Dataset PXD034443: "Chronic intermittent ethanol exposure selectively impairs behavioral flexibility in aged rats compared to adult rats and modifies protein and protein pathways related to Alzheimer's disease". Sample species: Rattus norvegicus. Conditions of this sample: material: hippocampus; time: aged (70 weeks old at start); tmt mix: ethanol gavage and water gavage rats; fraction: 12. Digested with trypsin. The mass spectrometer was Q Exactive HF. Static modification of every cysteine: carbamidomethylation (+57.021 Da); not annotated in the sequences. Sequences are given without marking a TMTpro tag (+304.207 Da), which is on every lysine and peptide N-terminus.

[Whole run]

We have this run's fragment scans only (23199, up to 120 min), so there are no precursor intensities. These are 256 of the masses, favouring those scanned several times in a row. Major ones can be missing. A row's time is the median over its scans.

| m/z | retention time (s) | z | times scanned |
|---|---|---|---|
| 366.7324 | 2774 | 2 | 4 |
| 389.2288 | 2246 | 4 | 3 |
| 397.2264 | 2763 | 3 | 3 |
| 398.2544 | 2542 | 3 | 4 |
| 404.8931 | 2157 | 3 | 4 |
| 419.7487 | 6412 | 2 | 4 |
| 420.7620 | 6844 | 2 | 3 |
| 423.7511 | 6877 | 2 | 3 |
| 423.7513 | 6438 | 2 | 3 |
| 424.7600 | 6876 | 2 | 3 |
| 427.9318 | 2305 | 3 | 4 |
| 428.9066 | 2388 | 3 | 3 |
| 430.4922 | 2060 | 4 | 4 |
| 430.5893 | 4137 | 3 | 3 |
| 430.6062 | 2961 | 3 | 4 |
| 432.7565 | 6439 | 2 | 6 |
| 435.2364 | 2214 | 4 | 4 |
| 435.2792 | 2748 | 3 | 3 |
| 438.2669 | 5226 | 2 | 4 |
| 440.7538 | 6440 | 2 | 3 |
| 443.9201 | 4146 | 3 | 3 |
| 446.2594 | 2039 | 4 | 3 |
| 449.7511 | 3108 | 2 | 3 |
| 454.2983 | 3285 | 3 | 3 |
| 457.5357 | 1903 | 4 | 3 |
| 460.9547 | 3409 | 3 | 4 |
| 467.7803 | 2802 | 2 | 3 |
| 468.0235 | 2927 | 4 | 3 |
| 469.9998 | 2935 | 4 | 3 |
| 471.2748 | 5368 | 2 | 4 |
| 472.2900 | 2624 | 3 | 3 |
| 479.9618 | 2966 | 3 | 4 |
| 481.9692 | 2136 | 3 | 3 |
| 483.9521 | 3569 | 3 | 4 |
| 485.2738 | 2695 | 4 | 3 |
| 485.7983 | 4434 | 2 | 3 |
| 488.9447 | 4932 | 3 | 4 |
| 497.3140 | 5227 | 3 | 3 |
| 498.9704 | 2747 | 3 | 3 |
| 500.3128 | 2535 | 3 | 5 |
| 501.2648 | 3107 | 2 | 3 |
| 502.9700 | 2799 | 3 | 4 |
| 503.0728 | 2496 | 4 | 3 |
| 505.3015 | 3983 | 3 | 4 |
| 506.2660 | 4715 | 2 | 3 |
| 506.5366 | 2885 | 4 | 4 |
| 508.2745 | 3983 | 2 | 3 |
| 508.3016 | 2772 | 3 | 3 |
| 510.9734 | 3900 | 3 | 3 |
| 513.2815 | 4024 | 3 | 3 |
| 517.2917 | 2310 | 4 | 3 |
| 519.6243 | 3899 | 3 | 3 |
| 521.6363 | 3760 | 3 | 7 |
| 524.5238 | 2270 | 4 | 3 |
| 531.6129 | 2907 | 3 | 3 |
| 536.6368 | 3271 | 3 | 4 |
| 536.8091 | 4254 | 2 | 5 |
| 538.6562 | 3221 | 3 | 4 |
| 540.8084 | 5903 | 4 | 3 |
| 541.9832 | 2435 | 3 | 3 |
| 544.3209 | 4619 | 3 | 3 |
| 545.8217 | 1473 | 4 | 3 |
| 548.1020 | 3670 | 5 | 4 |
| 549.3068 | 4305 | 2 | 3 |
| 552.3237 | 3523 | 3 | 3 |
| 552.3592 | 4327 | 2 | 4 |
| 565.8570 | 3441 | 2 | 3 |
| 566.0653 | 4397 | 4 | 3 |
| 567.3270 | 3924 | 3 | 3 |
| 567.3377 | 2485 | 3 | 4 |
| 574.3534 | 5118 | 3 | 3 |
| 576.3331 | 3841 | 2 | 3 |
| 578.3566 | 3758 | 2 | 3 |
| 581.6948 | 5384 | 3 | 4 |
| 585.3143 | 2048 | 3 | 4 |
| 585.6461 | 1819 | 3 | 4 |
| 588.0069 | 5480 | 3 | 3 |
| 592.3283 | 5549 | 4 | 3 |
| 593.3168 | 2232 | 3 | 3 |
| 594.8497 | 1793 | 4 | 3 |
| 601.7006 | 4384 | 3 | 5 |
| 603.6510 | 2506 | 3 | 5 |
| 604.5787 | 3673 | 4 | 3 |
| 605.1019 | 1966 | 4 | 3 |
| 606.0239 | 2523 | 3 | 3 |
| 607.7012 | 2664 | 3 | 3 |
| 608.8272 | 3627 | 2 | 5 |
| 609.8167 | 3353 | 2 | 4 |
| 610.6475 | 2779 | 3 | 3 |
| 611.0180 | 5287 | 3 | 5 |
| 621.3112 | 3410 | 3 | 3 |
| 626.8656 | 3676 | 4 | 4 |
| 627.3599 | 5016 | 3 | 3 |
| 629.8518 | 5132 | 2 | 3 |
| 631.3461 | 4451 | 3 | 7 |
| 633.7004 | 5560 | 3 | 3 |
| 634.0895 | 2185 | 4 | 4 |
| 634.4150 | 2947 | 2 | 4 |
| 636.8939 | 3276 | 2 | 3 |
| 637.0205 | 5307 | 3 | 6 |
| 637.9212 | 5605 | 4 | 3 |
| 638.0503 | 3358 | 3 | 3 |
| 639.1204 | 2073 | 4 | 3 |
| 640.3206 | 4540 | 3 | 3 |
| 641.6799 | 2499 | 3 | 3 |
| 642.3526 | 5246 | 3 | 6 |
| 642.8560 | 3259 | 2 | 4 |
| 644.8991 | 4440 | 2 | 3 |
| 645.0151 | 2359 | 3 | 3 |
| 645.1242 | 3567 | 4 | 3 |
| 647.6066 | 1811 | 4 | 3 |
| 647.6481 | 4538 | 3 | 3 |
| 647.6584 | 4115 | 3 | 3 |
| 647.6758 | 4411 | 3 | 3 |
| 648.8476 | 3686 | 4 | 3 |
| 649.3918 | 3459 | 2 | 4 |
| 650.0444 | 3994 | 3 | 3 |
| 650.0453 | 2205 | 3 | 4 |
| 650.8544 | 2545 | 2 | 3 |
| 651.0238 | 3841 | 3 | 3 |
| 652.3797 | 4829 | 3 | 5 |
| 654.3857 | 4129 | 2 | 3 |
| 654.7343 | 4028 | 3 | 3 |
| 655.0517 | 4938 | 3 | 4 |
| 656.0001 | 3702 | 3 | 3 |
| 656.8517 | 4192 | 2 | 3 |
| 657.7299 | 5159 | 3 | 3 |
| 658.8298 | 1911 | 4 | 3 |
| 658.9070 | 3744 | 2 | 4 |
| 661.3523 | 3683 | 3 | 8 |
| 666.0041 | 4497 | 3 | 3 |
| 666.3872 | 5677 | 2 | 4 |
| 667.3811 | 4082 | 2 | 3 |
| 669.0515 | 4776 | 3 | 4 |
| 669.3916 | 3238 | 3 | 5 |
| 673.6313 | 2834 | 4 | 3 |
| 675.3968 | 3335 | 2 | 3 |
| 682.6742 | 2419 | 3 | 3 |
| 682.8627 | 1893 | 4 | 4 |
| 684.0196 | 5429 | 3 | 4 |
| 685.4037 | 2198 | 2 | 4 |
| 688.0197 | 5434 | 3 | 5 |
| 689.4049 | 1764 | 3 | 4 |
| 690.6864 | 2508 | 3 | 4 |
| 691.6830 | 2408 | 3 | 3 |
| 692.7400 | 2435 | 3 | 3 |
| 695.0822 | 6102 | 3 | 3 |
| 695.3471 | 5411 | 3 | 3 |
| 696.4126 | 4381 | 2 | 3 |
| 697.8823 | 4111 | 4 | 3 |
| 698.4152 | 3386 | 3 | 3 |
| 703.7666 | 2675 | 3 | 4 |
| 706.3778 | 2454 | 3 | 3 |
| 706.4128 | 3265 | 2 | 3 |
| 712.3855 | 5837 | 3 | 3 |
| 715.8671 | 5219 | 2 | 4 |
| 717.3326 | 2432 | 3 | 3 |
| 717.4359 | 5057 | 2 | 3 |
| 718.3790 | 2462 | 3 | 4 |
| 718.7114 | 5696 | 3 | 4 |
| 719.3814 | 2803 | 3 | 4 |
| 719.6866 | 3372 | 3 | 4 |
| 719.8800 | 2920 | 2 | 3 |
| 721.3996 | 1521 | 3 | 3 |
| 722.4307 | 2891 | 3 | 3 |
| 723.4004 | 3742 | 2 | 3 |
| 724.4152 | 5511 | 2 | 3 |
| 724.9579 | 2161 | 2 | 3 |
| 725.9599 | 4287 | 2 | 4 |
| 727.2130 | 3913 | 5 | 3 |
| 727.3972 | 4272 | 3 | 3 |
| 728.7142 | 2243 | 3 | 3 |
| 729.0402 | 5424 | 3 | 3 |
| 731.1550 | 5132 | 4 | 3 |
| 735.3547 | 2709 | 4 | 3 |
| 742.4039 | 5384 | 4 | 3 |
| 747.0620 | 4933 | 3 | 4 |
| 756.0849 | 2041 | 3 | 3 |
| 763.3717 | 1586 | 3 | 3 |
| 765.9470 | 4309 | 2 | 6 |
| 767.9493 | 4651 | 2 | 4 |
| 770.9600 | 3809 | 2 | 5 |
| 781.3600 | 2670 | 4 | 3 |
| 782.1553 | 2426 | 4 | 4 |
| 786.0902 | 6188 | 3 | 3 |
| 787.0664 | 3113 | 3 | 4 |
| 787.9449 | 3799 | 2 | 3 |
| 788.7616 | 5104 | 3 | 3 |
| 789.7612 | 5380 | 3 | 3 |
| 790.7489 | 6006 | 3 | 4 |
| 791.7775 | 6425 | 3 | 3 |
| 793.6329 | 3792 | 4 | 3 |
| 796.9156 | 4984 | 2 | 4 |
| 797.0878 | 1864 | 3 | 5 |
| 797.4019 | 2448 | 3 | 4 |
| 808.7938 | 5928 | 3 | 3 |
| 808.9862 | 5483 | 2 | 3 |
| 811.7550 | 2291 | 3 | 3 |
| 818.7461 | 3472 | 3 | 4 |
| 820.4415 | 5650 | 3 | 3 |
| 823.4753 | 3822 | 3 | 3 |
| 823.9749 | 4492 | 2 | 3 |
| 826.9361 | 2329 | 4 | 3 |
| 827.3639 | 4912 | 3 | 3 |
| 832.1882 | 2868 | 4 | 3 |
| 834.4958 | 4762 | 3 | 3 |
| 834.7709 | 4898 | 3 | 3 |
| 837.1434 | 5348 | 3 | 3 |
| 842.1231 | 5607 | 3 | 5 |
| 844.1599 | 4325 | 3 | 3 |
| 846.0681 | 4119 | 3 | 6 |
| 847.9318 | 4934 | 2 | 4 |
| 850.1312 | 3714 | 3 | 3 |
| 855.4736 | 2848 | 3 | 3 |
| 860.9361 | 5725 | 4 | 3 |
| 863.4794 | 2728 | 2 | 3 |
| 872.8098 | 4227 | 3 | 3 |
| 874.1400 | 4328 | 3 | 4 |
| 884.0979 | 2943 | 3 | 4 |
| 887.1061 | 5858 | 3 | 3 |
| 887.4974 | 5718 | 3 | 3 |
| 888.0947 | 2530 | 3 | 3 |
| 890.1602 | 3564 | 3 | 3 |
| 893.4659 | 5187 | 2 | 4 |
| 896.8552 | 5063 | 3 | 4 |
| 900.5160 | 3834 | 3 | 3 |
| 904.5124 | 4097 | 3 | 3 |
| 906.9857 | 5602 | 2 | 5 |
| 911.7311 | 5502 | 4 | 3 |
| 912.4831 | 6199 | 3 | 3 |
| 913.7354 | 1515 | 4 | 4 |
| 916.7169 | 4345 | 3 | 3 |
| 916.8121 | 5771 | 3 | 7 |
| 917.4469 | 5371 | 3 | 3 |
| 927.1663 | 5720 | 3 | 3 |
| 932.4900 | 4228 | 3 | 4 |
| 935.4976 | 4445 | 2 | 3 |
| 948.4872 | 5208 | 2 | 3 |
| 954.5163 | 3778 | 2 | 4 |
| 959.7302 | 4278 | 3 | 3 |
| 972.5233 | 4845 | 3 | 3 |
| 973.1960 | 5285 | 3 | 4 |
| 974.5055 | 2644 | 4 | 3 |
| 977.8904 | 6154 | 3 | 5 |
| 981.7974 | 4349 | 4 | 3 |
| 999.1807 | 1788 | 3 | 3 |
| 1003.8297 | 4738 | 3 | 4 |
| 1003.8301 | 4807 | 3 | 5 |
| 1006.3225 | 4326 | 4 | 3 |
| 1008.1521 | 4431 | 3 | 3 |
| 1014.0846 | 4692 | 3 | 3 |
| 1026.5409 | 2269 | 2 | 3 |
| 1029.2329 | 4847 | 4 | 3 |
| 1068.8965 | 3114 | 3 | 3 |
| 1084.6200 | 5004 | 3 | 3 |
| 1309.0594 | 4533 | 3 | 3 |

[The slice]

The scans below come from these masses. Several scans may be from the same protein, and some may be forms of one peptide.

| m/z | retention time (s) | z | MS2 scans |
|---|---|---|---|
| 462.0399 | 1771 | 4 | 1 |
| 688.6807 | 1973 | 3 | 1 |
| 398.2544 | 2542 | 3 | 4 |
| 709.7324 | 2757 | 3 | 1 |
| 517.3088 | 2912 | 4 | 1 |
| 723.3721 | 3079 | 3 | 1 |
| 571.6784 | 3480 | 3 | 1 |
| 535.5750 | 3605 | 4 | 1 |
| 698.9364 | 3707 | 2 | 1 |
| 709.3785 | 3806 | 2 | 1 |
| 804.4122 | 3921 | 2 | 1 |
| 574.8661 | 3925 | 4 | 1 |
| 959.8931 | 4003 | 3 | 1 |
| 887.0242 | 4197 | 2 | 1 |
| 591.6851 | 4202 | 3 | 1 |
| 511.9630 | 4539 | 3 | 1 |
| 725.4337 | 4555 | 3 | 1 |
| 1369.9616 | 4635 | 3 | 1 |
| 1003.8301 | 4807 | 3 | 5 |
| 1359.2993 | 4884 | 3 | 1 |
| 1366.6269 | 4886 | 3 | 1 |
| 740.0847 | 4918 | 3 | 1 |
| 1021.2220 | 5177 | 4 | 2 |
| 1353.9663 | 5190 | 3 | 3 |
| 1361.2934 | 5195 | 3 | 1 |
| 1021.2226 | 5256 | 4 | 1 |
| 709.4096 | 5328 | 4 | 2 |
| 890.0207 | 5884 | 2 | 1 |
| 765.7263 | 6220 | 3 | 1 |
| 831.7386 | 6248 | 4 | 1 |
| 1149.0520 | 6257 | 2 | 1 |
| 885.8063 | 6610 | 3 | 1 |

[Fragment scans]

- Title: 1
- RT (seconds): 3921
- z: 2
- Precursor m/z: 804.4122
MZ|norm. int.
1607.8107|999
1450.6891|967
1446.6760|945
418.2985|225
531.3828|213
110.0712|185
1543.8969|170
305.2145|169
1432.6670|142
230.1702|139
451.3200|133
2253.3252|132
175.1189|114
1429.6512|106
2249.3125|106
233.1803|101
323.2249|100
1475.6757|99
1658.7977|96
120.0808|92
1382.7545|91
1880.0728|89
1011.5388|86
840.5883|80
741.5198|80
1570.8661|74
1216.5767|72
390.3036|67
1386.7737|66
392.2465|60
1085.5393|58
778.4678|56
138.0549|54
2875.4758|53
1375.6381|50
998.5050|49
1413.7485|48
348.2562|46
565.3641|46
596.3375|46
Top hit: SMSGYLSGFQAR - 90%
Ion assignments:
y1 +R 175.1189
y9 998.5050
y10 +S 1085.5393
y11 +M 1216.5767
b1 +S 392.2465
precursor 1607.8107
imm(F) 120.0808
cleaved tag 305.2145

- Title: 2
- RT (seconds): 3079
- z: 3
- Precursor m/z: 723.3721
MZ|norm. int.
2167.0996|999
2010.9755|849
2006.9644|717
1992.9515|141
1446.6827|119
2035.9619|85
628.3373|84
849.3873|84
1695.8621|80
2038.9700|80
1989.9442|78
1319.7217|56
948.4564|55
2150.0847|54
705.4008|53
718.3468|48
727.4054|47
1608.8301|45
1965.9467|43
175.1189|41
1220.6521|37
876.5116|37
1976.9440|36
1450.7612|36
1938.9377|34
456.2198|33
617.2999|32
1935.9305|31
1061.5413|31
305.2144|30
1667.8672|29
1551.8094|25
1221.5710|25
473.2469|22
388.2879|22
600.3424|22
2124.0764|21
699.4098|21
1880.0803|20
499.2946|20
Top hit: NFRPQCLVMTGSPNSR - 99%
Ion assignments:
y1 +R 175.1189
y4 +PNS 473.2469
y6 +GS 617.2999
y7 +T 718.3468
y8 +M 849.3873
y9 +V 948.4564
y10 +L 1061.5413
y11 +C 1221.5710
y13 +PQ 1446.6827
b7 1220.6521
b8 +V 1319.7217
b9 +M 1450.7612
b10 +T 1551.8094
b11 +G 1608.8301
b12 +S 1695.8621
y4-NH3 456.2198
b3-NH3 705.4008
a12 1667.8672
cleaved tag 305.2144

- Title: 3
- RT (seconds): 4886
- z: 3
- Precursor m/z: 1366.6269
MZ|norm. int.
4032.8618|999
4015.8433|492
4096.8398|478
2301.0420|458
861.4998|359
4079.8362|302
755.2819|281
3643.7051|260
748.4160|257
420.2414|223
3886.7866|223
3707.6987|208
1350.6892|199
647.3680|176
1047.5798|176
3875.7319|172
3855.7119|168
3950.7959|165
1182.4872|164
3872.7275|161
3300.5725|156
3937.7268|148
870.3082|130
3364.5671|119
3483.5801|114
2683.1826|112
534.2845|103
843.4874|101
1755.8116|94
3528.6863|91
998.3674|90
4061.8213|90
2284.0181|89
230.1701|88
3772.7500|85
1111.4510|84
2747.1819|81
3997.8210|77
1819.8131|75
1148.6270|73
Top hit: DNLTLWTSDM[+15.9949]QGDGEEQNKEALQDVEDENQ with a sodium ion in place of a proton (+21.982 Da); the site is not settled - 40%
Ion assignments:
y6 755.2819
y7 +D 870.3082
y8 +Q 998.3674
y9 +L 1111.4510
y10 +A 1182.4872
y17 2301.0420
b1 +D 420.2414
b2 +N 534.2845
b3 +L 647.3680
b4 +T 748.4160
b5 +L 861.4998
b6 +W 1047.5798
b7 +T 1148.6270
b9 +SD 1350.6892
y17-NH3 2284.0181
b5-H2O 843.4874

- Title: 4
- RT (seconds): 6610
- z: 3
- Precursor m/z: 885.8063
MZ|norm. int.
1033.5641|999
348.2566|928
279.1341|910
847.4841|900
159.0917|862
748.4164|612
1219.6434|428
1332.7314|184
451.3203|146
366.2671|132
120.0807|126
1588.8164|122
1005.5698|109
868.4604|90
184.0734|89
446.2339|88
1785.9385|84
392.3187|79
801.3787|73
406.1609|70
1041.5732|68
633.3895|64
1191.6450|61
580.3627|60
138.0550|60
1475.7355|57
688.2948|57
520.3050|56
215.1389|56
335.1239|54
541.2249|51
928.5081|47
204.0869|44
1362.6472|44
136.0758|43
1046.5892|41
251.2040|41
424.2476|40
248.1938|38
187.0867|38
Top hit: NTIDVWWLFDDGGLTLLIPY - 90%
Ion assignments:
y2 +PY 279.1341
b2 +NT 520.3050
b3 +I 633.3895
b4 +D 748.4164
b5 +V 847.4841
b6 +W 1033.5641
b7 +W 1219.6434
b8 +L 1332.7314
a6 1005.5698
a7 1191.6450
TI internal 215.1389
imm(F) 120.0807
imm(Y) 136.0758
imm(W) 159.0917

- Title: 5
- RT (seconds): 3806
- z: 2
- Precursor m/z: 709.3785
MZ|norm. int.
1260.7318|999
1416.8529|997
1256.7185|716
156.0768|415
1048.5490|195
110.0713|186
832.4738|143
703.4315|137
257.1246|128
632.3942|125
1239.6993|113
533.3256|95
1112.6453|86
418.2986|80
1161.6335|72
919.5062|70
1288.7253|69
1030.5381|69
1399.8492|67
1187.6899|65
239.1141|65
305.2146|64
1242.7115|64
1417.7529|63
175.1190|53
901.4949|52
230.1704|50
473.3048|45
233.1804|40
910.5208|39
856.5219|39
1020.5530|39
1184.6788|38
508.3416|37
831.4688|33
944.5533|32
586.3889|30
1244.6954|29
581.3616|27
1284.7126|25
Top hit: LDVAESELTH - 99%
Ion assignments:
y1 +H 156.0768
y2 +T 257.1246
b1 +L 418.2986
b2 +D 533.3256
b3 +V 632.3942
b4 +A 703.4315
b5 +E 832.4738
b6 +S 919.5062
b7 +E 1048.5490
b8 +L 1161.6335
y2-H2O 239.1141
b6-H2O 901.4949
b7-H2O 1030.5381
a7 1020.5530
precursor 1417.7529
imm(H) 110.0713
cleaved tag 305.2146

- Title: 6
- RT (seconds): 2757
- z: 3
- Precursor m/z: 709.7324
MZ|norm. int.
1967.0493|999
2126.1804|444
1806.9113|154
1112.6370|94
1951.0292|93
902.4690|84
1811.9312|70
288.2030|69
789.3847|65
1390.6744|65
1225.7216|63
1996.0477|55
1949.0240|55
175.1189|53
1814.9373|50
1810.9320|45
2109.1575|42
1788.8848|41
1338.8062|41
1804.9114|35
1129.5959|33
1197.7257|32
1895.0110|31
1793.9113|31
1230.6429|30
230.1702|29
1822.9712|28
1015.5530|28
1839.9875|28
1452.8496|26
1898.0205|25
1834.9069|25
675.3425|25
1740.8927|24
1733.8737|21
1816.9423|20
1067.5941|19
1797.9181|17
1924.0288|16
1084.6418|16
Top hit: KCTNILNSNGELR - 99%
Ion assignments:
y1 +R 175.1189
y2 +L 288.2030
y6 675.3425
y7 +N 789.3847
y8 +L 902.4690
y9 +I 1015.5530
y10 +N 1129.5959
y11 +T 1230.6429
y12 +C 1390.6744
b4 1112.6370
b5 +I 1225.7216
b6 +L 1338.8062
b7 +N 1452.8496
b11 1839.9875
b11-NH3 1822.9712
a4 1084.6418
a5 1197.7257

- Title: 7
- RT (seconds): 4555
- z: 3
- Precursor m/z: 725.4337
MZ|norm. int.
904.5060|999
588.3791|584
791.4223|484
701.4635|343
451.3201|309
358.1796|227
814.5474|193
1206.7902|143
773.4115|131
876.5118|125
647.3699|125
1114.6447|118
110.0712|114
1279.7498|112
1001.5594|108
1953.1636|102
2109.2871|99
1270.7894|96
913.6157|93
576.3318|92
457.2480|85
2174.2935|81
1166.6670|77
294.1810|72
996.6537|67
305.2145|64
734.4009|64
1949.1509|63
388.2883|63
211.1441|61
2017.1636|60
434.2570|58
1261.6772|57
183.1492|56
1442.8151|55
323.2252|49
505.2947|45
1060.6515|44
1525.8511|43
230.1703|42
Top hit: EAAASGLPLM[+15.9949]VIIHK - 99%
Ion assignments:
y1 +K 451.3201
y2 +H 588.3791
y3 +I 701.4635
y4 +I 814.5474
y5 +V 913.6157
y6 +M[+15.9949] 1060.6515
y8 +PL 1270.7894
b1 +E 434.2570
b2 +A 505.2947
b3 +A 576.3318
b4 +A 647.3699
b5 +S 734.4009
b6 +G 791.4223
b7 +L 904.5060
b8 +P 1001.5594
b9 +L 1114.6447
b10 +M[+15.9949] 1261.6772
y6-CH4SO 996.6537
y8-CH4SO 1206.7902
b6-H2O 773.4115
a7 876.5118
precursor 2174.2935
LP-CO internal 183.1492
LP internal 211.1441
PLM[+15.9949] internal 358.1796
PLM[+15.9949]V internal 457.2480
imm(H) 110.0712
cleaved tag 305.2145

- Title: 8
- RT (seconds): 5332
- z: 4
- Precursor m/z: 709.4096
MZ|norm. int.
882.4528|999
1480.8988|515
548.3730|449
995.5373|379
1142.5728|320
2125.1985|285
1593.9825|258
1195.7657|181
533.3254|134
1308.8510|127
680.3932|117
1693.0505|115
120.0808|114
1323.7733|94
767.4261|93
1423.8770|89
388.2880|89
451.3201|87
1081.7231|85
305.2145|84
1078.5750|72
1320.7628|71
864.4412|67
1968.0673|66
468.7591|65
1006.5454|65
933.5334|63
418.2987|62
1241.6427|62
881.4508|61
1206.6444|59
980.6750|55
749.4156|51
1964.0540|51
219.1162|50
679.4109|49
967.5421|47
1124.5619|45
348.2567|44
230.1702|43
Top hit: IDFSDIM[+15.9949]VLGDINTKPK - 99%
Ion assignments:
y1 +K 451.3201
y2 +P 548.3730
y3 +K 980.6750
y4 +T 1081.7231
y5 +N 1195.7657
y6 +I 1308.8510
y7 +D 1423.8770
y8 +G 1480.8988
y9 +L 1593.9825
y10 +V 1693.0505
b1 +I 418.2987
b2 +D 533.3254
b3 +F 680.3932
b4 +S 767.4261
b5 +D 882.4528
b6 +I 995.5373
b7 +M[+15.9949] 1142.5728
b8 +V 1241.6427
b4-H2O 749.4156
b5-H2O 864.4412
b7-CH4SO 1078.5750
b7-H2O 1124.5619
a6 967.5421
imm(F) 120.0808
cleaved tag 305.2145

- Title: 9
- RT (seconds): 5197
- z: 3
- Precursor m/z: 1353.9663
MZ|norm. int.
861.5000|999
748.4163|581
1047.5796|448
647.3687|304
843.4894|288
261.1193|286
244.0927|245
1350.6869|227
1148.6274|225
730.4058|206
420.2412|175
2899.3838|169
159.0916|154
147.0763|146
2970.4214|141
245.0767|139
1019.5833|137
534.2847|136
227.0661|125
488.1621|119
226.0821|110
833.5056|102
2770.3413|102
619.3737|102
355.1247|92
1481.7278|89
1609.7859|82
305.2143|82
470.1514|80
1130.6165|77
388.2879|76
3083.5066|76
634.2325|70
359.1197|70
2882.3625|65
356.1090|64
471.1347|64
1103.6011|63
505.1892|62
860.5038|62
Top hit: DNLTLWTSDMQGDGEEQNKEALQDVEDENQ - 90%
Ion assignments:
y1 +Q 147.0763
y2 +N 261.1193
y4 +DE 505.1892
y5 +E 634.2325
b1 +D 420.2412
b2 +N 534.2847
b3 +L 647.3687
b4 +T 748.4163
b5 +L 861.5000
b6 +W 1047.5796
b7 +T 1148.6274
b9 +SD 1350.6869
b10 +M 1481.7278
b11 +Q 1609.7859
y2-NH3 244.0927
y4-NH3 488.1621
b4-H2O 730.4058
b5-H2O 843.4894
b7-H2O 1130.6165
b20-H2O 2882.3625
a3 619.3737
a5 833.5056
a6 1019.5833
ED-H2O internal 227.0661
ED internal 245.0767
DEN internal 359.1197
imm(W) 159.0916
cleaved tag 305.2143

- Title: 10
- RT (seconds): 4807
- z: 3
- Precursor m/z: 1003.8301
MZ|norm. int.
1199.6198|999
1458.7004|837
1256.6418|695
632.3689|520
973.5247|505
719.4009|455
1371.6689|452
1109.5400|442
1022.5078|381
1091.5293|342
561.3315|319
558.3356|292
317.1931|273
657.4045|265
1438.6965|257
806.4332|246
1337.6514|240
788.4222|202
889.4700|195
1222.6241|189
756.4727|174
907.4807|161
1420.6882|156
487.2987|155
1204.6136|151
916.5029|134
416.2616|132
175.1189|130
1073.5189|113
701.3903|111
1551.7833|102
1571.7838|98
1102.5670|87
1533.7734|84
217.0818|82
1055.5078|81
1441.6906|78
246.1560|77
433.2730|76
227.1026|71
Top hit: no reliable match

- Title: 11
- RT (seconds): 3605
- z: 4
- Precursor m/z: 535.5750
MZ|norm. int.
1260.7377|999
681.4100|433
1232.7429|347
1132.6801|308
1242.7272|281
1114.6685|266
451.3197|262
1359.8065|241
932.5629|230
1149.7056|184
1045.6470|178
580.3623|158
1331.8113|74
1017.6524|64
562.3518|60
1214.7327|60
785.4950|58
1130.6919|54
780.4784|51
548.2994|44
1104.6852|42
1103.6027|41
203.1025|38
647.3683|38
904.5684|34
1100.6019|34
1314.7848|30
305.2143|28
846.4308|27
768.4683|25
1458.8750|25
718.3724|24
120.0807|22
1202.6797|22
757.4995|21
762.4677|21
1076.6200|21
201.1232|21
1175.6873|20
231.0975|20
Top hit: RQPVFISQVVTEK - 99%
Ion assignments:
y1 +K 451.3197
y2 +E 580.3623
y3 +T 681.4100
y4 +V 780.4784
b4 785.4950
b5 +F 932.5629
b6 +I 1045.6470
b7 +S 1132.6801
b8 +Q 1260.7377
b9 +V 1359.8065
b10 +V 1458.8750
y2-H2O 562.3518
y4-H2O 762.4677
y7-H2O 1076.6200
b4-NH3 768.4683
b7-H2O 1114.6685
b8-H2O 1242.7272
a4 757.4995
a5 904.5684
a6 1017.6524
a7 1104.6852
a8 1232.7429
a9 1331.8113
IS internal 201.1232
TE-CO internal 203.1025
TE internal 231.0975
imm(F) 120.0807
cleaved tag 305.2143

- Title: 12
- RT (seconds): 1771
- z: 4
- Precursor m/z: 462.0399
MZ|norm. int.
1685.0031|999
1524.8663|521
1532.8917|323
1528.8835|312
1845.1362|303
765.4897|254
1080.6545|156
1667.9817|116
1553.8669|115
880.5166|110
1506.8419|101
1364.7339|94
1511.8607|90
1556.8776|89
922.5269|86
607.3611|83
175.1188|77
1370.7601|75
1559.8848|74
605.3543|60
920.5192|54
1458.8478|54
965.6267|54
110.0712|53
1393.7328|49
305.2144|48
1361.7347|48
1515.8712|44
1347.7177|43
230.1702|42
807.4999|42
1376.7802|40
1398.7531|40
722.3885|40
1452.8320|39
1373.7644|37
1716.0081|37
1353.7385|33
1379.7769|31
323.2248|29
Top hit: KLDDASKR - 90%
Ion assignments:
y1 +R 175.1188
y4 +ASK 765.4897
y5 +D 880.5166
b3 +KLD 965.6267
b4 +D 1080.6545
precursor 1845.1362
cleaved tag 305.2144

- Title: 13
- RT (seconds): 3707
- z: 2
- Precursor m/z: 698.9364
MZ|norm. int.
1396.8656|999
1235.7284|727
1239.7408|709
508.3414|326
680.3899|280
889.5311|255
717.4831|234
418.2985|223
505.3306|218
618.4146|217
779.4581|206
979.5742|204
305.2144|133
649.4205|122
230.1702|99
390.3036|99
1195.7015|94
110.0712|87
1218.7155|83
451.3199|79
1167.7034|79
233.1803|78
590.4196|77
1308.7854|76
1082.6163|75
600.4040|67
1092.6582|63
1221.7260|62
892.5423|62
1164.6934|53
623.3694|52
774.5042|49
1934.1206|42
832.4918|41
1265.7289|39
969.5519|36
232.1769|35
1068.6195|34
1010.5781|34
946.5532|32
Top hit: LSIVGDGK - 99%
Ion assignments:
y1 +K 451.3199
y2 +G 508.3414
y3 +D 623.3694
y4 +G 680.3899
y5 +V 779.4581
y6 +I 892.5423
y7 +S 979.5742
b1 +L 418.2985
b2 +S 505.3306
b3 +I 618.4146
b4 +V 717.4831
b5 +G 774.5042
b6 +D 889.5311
b7 +G 946.5532
b3-H2O 600.4040
a1 390.3036
a3 590.4196
precursor 1396.8656
cleaved tag 305.2144

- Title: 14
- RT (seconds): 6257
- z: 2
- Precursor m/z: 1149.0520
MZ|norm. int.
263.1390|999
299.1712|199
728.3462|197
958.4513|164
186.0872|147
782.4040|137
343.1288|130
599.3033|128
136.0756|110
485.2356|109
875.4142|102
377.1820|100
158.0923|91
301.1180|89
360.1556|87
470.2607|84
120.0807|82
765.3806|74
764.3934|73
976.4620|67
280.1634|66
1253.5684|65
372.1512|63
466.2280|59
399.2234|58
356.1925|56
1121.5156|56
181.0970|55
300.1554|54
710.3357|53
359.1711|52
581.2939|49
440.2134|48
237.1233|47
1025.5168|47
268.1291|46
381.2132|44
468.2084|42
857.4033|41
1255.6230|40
Top hit: unidentified

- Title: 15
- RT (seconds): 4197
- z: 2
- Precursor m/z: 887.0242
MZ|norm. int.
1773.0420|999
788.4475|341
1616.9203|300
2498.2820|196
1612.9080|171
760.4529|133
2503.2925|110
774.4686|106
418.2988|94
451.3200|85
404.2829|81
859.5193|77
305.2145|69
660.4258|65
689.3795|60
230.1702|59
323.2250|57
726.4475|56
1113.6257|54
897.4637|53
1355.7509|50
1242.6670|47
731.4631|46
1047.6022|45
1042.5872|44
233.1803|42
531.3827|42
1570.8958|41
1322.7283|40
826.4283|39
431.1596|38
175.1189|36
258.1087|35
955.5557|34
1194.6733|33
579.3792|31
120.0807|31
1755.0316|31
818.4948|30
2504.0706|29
Top hit: LLEASTQFQK - 99%
Ion assignments:
y1 +K 451.3200
y2 +Q 579.3792
y3 +F 726.4475
y5 +TQ 955.5557
y6 +S 1042.5872
y7 +A 1113.6257
y8 +E 1242.6670
y9 +L 1355.7509
b1 +L 418.2988
b2 +L 531.3827
b3 +E 660.4258
b4 +A 731.4631
b5 +S 818.4948
b7 +TQ 1047.6022
b8 +F 1194.6733
b9 +Q 1322.7283
precursor 1773.0420
imm(F) 120.0807
cleaved tag 305.2145

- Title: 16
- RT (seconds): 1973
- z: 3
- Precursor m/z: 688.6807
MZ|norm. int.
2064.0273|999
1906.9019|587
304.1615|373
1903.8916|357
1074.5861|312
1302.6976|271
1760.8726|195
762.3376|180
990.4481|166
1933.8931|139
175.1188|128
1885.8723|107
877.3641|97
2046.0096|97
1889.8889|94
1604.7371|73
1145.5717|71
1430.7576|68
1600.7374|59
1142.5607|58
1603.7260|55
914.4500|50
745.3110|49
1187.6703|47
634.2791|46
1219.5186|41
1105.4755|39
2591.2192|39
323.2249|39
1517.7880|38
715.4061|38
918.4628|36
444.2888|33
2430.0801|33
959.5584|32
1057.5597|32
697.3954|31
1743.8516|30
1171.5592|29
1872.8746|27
Top hit: RPSSLNDLDQSQDER - 99%
Ion assignments:
y1 +R 175.1188
y2 +E 304.1615
y5 +SQD 634.2791
y6 +Q 762.3376
y7 +D 877.3641
y8 +L 990.4481
y9 +D 1105.4755
y10 +N 1219.5186
y14 1603.7260
b6 959.5584
b7 +D 1074.5861
b8 +L 1187.6703
b9 +D 1302.6976
b10 +Q 1430.7576
b11 +S 1517.7880
b13 +QD 1760.8726
y6-NH3 745.3110
b4-NH3 715.4061
b7-NH3 1057.5597
b13-NH3 1743.8516
b14-NH3 1872.8746
precursor 2064.0273
y14 M+1 1604.7371

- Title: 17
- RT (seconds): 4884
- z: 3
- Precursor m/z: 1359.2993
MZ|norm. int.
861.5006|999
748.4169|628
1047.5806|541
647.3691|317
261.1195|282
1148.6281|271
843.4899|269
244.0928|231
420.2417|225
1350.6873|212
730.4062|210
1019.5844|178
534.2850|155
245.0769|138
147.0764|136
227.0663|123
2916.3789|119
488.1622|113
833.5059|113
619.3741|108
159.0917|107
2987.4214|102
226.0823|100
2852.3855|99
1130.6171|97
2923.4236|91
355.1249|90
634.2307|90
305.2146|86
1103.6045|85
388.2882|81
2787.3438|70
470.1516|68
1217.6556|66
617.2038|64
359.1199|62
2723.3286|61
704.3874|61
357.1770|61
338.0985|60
Against scan 9, the neutral mass is about 16.00 Da heavier. Recurring here: that scan's b4, b5, b6, b7, b9, y1, y2 and y5.
Top hit: DNLTLWTSDM[+15.9949]QGDGEEQNKEALQDVEDENQ - 90%
Ion assignments:
y1 +Q 147.0764
y2 +N 261.1195
y5 +EDE 634.2307
b1 +D 420.2417
b2 +N 534.2850
b3 +L 647.3691
b4 +T 748.4169
b5 +L 861.5006
b6 +W 1047.5806
b7 +T 1148.6281
b9 +SD 1350.6873
b19 2787.3438
b20 +E 2916.3789
b21 +A 2987.4214
y2-NH3 244.0928
y4-NH3 488.1622
y5-NH3 617.2038
b4-H2O 730.4062
b5-H2O 843.4899
b7-H2O 1130.6171
b8-H2O 1217.6556
b19-CH4SO 2723.3286
b20-CH4SO 2852.3855
b21-CH4SO 2923.4236
a3 619.3741
a5 833.5059
a6 1019.5844
ED-H2O internal 227.0663
ED internal 245.0769
LQD internal 357.1770
DEN internal 359.1199
imm(W) 159.0917
cleaved tag 305.2146

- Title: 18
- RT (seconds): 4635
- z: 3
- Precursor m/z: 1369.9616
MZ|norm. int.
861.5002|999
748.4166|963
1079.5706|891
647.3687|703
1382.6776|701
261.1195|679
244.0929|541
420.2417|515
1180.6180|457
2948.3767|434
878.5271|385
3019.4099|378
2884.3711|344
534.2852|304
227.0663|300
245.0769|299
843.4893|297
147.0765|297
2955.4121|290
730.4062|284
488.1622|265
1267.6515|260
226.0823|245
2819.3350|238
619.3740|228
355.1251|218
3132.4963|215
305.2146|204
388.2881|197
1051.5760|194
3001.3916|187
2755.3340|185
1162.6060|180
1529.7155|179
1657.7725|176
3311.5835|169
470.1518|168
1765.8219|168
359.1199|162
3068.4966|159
Relative to scan 17, this peptide measures about 31.99 Da heavier. Shared peaks include scan 17's b1, b2, b3, b4, b5, y1 and y2. Shifted by that mass: scan 17's b6 to 1079.5706, b7 to 1180.6180, b9 to 1382.6776, b19 to 2819.3350, b20 to 2948.3767.
Top hit: DNLTLW[+31.9898]TSDM[+15.9949]QGDGEEQNKEALQDVEDENQ - 90%
Ion assignments:
y1 +Q 147.0765
y2 +N 261.1195
b1 +D 420.2417
b2 +N 534.2852
b3 +L 647.3687
b4 +T 748.4166
b5 +L 861.5002
b6 +W[+31.9898] 1079.5706
b7 +T 1180.6180
b8 +S 1267.6515
b9 +D 1382.6776
b10 +M[+15.9949] 1529.7155
b11 +Q 1657.7725
b19 2819.3350
b20 +E 2948.3767
b21 +A 3019.4099
b22 +L 3132.4963
y2-NH3 244.0929
y4-NH3 488.1622
b4-H2O 730.4062
b5-H2O 843.4893
b7-H2O 1162.6060
b13-CH4SO 1765.8219
b19-CH4SO 2755.3340
b20-CH4SO 2884.3711
b21-CH4SO 2955.4121
b21-H2O 3001.3916
b22-CH4SO 3068.4966
b24-CH4SO 3311.5835
a3 619.3740
a6 1051.5760
ED-H2O internal 227.0663
ED internal 245.0769
DEN internal 359.1199
cleaved tag 305.2146

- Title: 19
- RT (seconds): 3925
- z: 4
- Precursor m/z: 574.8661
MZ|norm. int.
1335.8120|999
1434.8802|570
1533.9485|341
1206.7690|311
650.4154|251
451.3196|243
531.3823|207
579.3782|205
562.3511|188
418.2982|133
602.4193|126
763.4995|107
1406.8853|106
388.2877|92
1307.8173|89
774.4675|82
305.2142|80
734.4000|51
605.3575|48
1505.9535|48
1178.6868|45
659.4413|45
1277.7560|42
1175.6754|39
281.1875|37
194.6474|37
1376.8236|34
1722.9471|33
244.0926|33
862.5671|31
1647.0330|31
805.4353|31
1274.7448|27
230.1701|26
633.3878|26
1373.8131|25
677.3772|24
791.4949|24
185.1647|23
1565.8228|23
Top hit: IIAGDKEVVIAQK - 99%
Ion assignments:
y1 +K 451.3196
y2 +Q 579.3782
y3 +A 650.4154
y4 +I 763.4995
y5 +V 862.5671
b1 +I 418.2982
b2 +I 531.3823
b3 +A 602.4193
b4 +G 659.4413
b5 +D 774.4675
b6 +K 1206.7690
b7 +E 1335.8120
b8 +V 1434.8802
b9 +V 1533.9485
b10 +I 1647.0330
y2-NH3 562.3511
y3-NH3 633.3878
y8-NH3 1505.9535
a7 1307.8173
a8 1406.8853
AGD internal 244.0926
GDK internal 605.3575
DKE internal 677.3772
GDKE internal 734.4000
cleaved tag 305.2142

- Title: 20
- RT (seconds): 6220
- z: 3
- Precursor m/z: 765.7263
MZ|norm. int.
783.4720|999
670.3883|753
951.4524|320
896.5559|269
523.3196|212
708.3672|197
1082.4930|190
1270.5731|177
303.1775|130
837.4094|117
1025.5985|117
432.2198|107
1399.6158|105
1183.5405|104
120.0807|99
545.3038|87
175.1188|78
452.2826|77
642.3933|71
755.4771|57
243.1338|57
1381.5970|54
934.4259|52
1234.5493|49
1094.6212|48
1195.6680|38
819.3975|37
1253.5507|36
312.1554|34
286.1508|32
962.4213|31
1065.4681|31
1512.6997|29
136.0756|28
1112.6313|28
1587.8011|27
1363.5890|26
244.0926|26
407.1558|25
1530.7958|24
Top hit: FAFLLESTMNEYIEQR - 99%
Ion assignments:
y1 +R 175.1188
y2 +Q 303.1775
y3 +E 432.2198
y4 +I 545.3038
y5 +Y 708.3672
y6 +E 837.4094
y7 +N 951.4524
y8 +M 1082.4930
y9 +T 1183.5405
y10 +S 1270.5731
y11 +E 1399.6158
y12 +L 1512.6997
b1 +F 452.2826
b2 +A 523.3196
b3 +F 670.3883
b4 +L 783.4720
b5 +L 896.5559
b6 +E 1025.5985
b7 +S 1112.6313
b11 1587.8011
y2-NH3 286.1508
y6-H2O 819.3975
y7-NH3 934.4259
y8-NH3 1065.4681
y10-NH3 1253.5507
y11-H2O 1381.5970
b7-H2O 1094.6212
b8-H2O 1195.6680
a3 642.3933
a4 755.4771
LE internal 243.1338
NE internal 244.0926
NEY internal 407.1558
imm(F) 120.0807
imm(Y) 136.0756

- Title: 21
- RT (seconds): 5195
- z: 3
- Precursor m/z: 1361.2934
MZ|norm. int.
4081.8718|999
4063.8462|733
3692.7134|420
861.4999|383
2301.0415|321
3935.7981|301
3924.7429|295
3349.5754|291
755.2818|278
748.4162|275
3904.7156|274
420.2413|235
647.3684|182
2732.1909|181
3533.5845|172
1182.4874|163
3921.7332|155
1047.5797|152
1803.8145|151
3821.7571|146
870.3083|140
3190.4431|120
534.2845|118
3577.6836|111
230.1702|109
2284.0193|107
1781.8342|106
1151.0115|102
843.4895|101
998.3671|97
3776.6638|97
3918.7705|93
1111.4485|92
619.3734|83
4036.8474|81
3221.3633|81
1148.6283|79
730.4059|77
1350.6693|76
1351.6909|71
Top hit: none found

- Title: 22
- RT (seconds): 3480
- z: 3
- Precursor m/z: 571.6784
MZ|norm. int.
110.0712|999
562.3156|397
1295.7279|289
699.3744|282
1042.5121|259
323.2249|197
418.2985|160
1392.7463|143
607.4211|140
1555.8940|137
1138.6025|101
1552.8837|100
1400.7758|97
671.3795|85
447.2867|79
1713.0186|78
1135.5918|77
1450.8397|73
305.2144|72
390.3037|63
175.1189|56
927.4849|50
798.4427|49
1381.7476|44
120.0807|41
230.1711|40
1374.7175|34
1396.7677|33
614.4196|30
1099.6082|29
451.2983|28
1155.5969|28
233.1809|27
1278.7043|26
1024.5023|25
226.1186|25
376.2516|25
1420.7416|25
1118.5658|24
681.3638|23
Top hit: LPVTFEDKR - 95%
Ion assignments:
y1 +R 175.1189
y2 +K 607.4211
y6 1099.6082
y8 +PV 1295.7279
b1 +L 418.2985
b3 +PV 614.4196
y8-NH3 1278.7043
a1 390.3037
precursor 1713.0186
imm(F) 120.0807
cleaved tag 305.2144

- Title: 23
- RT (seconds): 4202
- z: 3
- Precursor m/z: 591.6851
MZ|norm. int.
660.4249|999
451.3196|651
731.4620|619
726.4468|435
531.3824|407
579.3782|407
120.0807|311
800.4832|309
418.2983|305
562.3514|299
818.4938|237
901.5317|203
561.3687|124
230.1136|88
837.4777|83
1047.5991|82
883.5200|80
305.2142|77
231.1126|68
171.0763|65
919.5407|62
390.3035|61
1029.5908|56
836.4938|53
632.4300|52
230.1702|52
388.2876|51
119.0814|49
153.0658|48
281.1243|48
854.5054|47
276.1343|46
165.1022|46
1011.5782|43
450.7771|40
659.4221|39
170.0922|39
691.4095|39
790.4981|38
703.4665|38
Same neutral mass as scan 15, at another charge and at about the same time. Recurring here: that scan's b2, b3, b4, b5, b7, y1, y2 and y3.
Top hit: LLEASTQFQK - 99%
Ion assignments:
y1 +K 451.3196
y2 +Q 579.3782
y3 +F 726.4468
y4 +Q 854.5054
b1 +L 418.2983
b2 +L 531.3824
b3 +E 660.4249
b4 +A 731.4620
b5 +S 818.4938
b6 +T 919.5407
b7 +Q 1047.5991
y2-H2O 561.3687
y2-NH3 562.3514
y4-H2O 836.4938
y4-NH3 837.4777
b5-H2O 800.4832
b6-H2O 901.5317
b7-H2O 1029.5908
a1 390.3035
a3 632.4300
a4 703.4665
a5 790.4981
TQ internal 230.1136
QF internal 276.1343
imm(F) 120.0807
cleaved tag 305.2142

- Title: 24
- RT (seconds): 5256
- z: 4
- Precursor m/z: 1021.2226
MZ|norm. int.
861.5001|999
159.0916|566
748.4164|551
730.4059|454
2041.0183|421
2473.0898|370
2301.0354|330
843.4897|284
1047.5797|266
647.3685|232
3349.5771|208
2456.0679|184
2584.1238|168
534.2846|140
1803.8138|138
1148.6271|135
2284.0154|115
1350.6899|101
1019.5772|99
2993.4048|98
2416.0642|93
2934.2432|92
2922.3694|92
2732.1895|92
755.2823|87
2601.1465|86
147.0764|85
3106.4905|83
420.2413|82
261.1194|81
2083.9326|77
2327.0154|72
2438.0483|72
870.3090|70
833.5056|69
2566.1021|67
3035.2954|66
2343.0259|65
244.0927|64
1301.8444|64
Top hit: unassigned

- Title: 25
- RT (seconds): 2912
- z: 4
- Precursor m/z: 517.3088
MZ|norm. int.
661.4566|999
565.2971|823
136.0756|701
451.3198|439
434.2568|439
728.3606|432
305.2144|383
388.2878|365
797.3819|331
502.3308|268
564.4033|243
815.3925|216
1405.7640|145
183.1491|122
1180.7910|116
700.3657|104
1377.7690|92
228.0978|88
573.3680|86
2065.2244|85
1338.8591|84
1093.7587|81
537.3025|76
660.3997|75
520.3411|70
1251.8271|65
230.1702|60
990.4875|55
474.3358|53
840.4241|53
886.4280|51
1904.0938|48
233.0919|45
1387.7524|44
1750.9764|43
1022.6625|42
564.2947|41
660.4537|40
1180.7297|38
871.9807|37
Top hit: EMYSASKPLK - 99%
Ion assignments:
y1 +K 451.3198
y2 +L 564.4033
y3 +P 661.4566
y4 +K 1093.7587
y5 +S 1180.7910
y6 +A 1251.8271
y7 +S 1338.8591
b1 +E 434.2568
b2 +M 565.2971
b3 +Y 728.3606
b4 +S 815.3925
b5 +A 886.4280
b7 +SK 1405.7640
b4-H2O 797.3819
b7-H2O 1387.7524
a2 537.3025
a3 700.3657
a7 1377.7690
SK-H2O internal 502.3308
SK internal 520.3411
imm(Y) 136.0756
cleaved tag 305.2144

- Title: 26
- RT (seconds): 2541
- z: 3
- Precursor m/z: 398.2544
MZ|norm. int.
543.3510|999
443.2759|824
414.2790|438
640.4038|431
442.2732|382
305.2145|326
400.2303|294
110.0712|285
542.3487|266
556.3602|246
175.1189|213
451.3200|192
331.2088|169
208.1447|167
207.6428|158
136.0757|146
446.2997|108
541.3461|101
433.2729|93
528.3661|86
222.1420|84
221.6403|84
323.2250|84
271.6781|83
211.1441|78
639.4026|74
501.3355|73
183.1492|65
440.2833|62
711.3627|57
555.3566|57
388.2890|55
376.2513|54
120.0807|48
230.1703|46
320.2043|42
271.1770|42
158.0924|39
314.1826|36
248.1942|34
Top hit: HLPPLVGR - 99%
Ion assignments:
y1 +R 175.1189
y3 +VG 331.2088
y5 +PL 541.3461
y5^2 271.1770
b1 +H 442.2732
b1^2 221.6403
b2 +L 555.3566
y1-NH3 158.0924
y3-NH3 314.1826
a1 414.2790
imm(H) 110.0712
cleaved tag 305.2145

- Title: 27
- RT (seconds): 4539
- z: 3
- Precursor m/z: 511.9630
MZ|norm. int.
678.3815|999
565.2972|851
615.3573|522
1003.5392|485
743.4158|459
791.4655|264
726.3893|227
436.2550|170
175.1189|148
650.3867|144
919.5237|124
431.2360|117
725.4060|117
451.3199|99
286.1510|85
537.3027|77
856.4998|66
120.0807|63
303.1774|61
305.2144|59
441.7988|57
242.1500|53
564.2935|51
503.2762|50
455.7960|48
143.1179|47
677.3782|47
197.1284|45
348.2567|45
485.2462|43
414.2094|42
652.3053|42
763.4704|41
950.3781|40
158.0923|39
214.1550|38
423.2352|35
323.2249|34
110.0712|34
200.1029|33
Top hit: MELLQIAQQR - 99%
Ion assignments:
y1 +R 175.1189
y2 +Q 303.1774
y3 +Q 431.2360
y5 +IA 615.3573
y6 +Q 743.4158
y7 +L 856.4998
b1 +M 436.2550
b2 +E 565.2972
b3 +L 678.3815
b4 +L 791.4655
b5 +Q 919.5237
y1-NH3 158.0923
y2-NH3 286.1510
y3-NH3 414.2094
y4-NH3 485.2462
y6-NH3 726.3893
a2 537.3027
a3 650.3867
a4 763.4704
AQ internal 200.1029
LQ-CO internal 214.1550
LQ internal 242.1500
cleaved tag 305.2144

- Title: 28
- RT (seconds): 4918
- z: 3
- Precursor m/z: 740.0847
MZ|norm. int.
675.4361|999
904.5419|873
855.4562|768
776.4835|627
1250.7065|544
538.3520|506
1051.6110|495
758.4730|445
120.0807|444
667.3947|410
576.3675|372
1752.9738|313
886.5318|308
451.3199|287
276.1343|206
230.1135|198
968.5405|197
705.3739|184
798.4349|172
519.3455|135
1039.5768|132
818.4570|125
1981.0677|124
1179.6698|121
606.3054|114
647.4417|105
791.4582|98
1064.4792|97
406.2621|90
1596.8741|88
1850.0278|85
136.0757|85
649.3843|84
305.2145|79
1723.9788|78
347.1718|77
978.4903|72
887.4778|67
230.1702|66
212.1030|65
Top hit: TLGVTQFQALGMESK - 99%
Ion assignments:
y1 +K 451.3199
y2 +S 538.3520
y3 +E 667.3947
y4 +M 798.4349
y5 +G 855.4562
y6 +L 968.5405
y7 +A 1039.5768
b1 +T 406.2621
b2 +L 519.3455
b3 +G 576.3675
b4 +V 675.4361
b5 +T 776.4835
b6 +Q 904.5419
b7 +F 1051.6110
b8 +Q 1179.6698
b9 +A 1250.7065
y3-H2O 649.3843
b5-H2O 758.4730
b6-H2O 886.5318
a4 647.4417
TQ-H2O internal 212.1030
TQ internal 230.1135
QF internal 276.1343
FQA internal 347.1718
imm(F) 120.0807
cleaved tag 305.2145

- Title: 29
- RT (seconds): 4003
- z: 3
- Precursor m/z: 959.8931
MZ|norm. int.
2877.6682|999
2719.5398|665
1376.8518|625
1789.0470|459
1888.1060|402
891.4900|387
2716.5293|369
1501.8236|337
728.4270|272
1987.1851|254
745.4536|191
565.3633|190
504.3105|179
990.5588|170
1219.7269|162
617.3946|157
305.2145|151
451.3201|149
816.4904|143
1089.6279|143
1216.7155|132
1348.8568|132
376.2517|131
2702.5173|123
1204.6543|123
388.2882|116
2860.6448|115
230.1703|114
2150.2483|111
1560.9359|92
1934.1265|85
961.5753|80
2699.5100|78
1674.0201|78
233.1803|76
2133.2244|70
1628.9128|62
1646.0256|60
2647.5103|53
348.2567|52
Top hit: AQIQAQKPSIDVVYYNK - 99%
Ion assignments:
y1 +K 451.3201
y2 +N 565.3633
y3 +Y 728.4270
y4 +Y 891.4900
y5 +V 990.5588
y6 +V 1089.6279
y7 +D 1204.6543
y10 +PSI 1501.8236
y11 +K 1934.1265
y13 +AQ 2133.2244
b1 +A 376.2517
b2 +Q 504.3105
b3 +I 617.3946
b4 +Q 745.4536
b5 +A 816.4904
b7 +QK 1376.8518
b9 +PS 1560.9359
b10 +I 1674.0201
b11 +D 1789.0470
b12 +V 1888.1060
b13 +V 1987.1851
b14 +Y 2150.2483
a1 348.2567
a7 1348.8568
a10 1646.0256
precursor 2877.6682
cleaved tag 305.2145

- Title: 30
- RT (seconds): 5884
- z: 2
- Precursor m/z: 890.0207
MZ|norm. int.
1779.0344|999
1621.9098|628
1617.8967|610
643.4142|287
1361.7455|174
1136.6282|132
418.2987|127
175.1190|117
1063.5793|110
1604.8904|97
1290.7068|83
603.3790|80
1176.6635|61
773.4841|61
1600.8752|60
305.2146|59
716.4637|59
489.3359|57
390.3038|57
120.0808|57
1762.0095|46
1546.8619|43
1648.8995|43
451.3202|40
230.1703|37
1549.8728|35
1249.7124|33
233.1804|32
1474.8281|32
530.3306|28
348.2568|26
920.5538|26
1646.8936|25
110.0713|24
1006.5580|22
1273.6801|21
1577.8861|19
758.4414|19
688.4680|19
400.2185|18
Top hit: LANLGFTDILLER - 99%
Ion assignments:
y1 +R 175.1190
y4 +LLE 530.3306
y5 +I 643.4142
y6 +D 758.4414
y8 +FT 1006.5580
y9 +G 1063.5793
y10 +L 1176.6635
y11 +N 1290.7068
y12 +A 1361.7455
b1 +L 418.2987
b2 +A 489.3359
b3 +N 603.3790
b4 +L 716.4637
b5 +G 773.4841
b6 +F 920.5538
b8 +TD 1136.6282
b9 +I 1249.7124
y3-NH3 400.2185
y11-NH3 1273.6801
a1 390.3038
a4 688.4680
precursor 1779.0344
imm(F) 120.0808
cleaved tag 305.2146

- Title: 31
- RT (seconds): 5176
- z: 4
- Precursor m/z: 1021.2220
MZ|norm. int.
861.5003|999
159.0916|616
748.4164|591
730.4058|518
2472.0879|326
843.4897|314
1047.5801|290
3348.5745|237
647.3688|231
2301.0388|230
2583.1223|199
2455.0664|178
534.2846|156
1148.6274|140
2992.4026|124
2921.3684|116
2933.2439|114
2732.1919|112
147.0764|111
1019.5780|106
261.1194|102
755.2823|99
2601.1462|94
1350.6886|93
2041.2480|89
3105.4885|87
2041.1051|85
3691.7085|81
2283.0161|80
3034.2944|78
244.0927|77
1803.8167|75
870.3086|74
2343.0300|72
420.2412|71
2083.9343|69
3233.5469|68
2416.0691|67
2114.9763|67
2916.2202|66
Against scan 9, this peptide measures about 21.98 Da heavier. The peaks in common include scan 9's b3, b4, b5, b6, b7, b9, y1 and y2.
Top hit: DNLTLWTSDMQGDGEEQNKEALQDVEDENQ plus a sodium ion in place of a proton (+21.982 Da), site not determined - 90%
Ion assignments:
y1 +Q 147.0764
y2 +N 261.1194
y6 755.2823
y7 +D 870.3086
y15 2114.9763
y17 +GE 2301.0388
y18 +D 2416.0691
y20 +QG 2601.1462
y21 +M 2732.1919
b1 +D 420.2412
b2 +N 534.2846
b3 +L 647.3688
b4 +T 748.4164
b5 +L 861.5003
b6 +W 1047.5801
b7 +T 1148.6274
b9 +SD 1350.6886
y2-NH3 244.0927
y17-H2O 2283.0161
y19-H2O 2455.0664
y20-H2O 2583.1223
y23-H2O 2916.2202
b4-H2O 730.4058
b5-H2O 843.4897
a6 1019.5780
imm(W) 159.0916

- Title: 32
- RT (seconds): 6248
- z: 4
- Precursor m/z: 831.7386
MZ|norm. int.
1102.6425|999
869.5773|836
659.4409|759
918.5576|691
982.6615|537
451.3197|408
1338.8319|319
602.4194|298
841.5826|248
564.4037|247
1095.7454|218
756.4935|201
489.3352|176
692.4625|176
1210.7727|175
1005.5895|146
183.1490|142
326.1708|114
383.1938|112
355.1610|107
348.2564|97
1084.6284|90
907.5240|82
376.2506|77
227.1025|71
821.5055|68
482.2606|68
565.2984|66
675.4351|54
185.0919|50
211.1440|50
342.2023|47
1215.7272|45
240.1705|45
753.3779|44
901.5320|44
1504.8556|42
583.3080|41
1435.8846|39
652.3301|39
Top hit: AILGPILLDQPLDGVTTSLPSPEQLK - 99%
Ion assignments:
y1 +K 451.3197
y2 +L 564.4037
y3 +Q 692.4625
y4 +E 821.5055
y5 +P 918.5576
y6 +S 1005.5895
y7 +P 1102.6425
y8 +L 1215.7272
y11 +TTS 1504.8556
b1 +A 376.2506
b2 +I 489.3352
b3 +L 602.4194
b4 +G 659.4409
b5 +P 756.4935
b6 +I 869.5773
b7 +L 982.6615
b8 +L 1095.7454
b9 +D 1210.7727
b10 +Q 1338.8319
b11 +P 1435.8846
y3-NH3 675.4351
y5-NH3 901.5320
y7-H2O 1084.6284
a1 348.2564
a6 841.5826
PI-CO internal 183.1490
PS internal 185.0919
PI internal 211.1440
PE internal 227.1025
PLD internal 326.1708
LLD internal 342.2023
PEQ internal 355.1610
PLDG internal 383.1938
PLDGV internal 482.2606
PLDGVT internal 583.3080
PSPEQL internal 652.3301

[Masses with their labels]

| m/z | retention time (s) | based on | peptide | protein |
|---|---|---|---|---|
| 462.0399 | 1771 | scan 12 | KLDDASKR | Sec31a |
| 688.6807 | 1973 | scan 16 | RPSSLNDLDQSQDER | Jakmip3 |
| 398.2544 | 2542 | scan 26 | HLPPLVGR | Sfxn3 |
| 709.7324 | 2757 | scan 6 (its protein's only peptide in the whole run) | KCTNILNSNGELR | Atp2b3 (rests on one peptide) |
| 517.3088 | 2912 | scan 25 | EMYSASKPLK | Ahcy |
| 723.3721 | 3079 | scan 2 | NFRPQCLVMTGSPNSR | Slc12a2 |
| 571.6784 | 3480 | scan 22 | LPVTFEDKR | Itsn2 |
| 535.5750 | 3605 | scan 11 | RQPVFISQVVTEK | Sec31a |
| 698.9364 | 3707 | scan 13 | LSIVGDGK | Gria3 |
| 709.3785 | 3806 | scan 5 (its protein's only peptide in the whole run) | LDVAESELTH | Pip5k1a (rests on one peptide) |
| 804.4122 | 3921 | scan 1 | SMSGYLSGFQAR | Itsn2 |
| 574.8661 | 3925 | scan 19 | IIAGDKEVVIAQK | Sec31a |
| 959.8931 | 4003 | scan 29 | AQIQAQKPSIDVVYYNK | Sfxn3 |
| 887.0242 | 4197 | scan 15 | LLEASTQFQK | Slc12a2 |
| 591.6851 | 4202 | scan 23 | LLEASTQFQK | Slc12a2 |
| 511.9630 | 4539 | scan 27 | MELLQIAQQR | Jakmip3 |
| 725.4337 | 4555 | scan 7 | EAAASGLPLM[+15.9949]VIIHK | Txndc12 |
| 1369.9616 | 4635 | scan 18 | DNLTLW[+31.9898]TSDM[+15.9949]QGDGEEQNKEALQDVEDENQ | Ywhae |
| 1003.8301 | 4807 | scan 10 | unlabelled | - |
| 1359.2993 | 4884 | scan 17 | DNLTLWTSDM[+15.9949]QGDGEEQNKEALQDVEDENQ | Ywhae |
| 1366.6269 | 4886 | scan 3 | DNLTLWTSDM[+15.9949]QGDGEEQNKEALQDVEDENQ with a sodium ion in place of a proton (+21.982 Da) (unlocalised) (only a guess) | Ywhae, if the peptide is right |
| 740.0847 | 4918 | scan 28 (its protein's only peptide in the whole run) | TLGVTQFQALGMESK | Srd5a3 (rests on one peptide) |
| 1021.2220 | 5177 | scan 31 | DNLTLWTSDMQGDGEEQNKEALQDVEDENQ with a sodium ion in place of a proton (+21.982 Da); the site is not settled | Ywhae |
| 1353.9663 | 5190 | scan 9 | DNLTLWTSDMQGDGEEQNKEALQDVEDENQ | Ywhae |
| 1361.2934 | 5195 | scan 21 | unlabelled | - |
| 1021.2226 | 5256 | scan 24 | unlabelled | - |
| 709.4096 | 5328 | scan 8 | IDFSDIM[+15.9949]VLGDINTKPK | Slc12a2 |
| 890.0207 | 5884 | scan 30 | LANLGFTDILLER | Gria3 |
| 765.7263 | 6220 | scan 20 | FAFLLESTMNEYIEQR | Gria3 |
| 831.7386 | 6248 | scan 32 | AILGPILLDQPLDGVTTSLPSPEQLK | Plcd1 |
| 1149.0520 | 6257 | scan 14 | unlabelled | - |
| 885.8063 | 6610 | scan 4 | NTIDVWWLFDDGGLTLLIPY | Slc12a2 |

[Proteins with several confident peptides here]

- Scans 1 and 22: 2 peptides of Intersectin 2 (Itsn2, A0A8I6A8K6). These scans cover residues 259-270 and 360-368 of its 1716 residues.
- Scans 2, 4, 8, 15 and 23: 4 peptides of Solute carrier family 12 member 2 (Slc12a2, E9PTX9). These scans cover residues 777-792, 999-1008, 1013-1032 and 1072-1088 of its 1203 residues.
- Scans 11, 12 and 19: 3 peptides of Protein transport protein Sec31A (Sec31a, Q9Z2Q1). These scans cover residues 106-118, 423-435 and 1171-1178 of its 1249 residues.
- Scans 13, 20 and 30: 3 peptides of Glutamate receptor 3 (Gria3, P19492). These scans cover residues 241-253, 466-473 and 726-741 of its 888 residues.
- Scans 16 and 27: 2 peptides of Janus kinase and microtubule interacting protein 3 (Jakmip3, D3ZXX4). These scans cover residues 381-395 and 800-809 of its 846 residues.
- Scans 26 and 29: 2 peptides of Sideroflexin-3 (Sfxn3, Q9JHY2). These scans cover residues 170-177 and 303-319 of its 321 residues.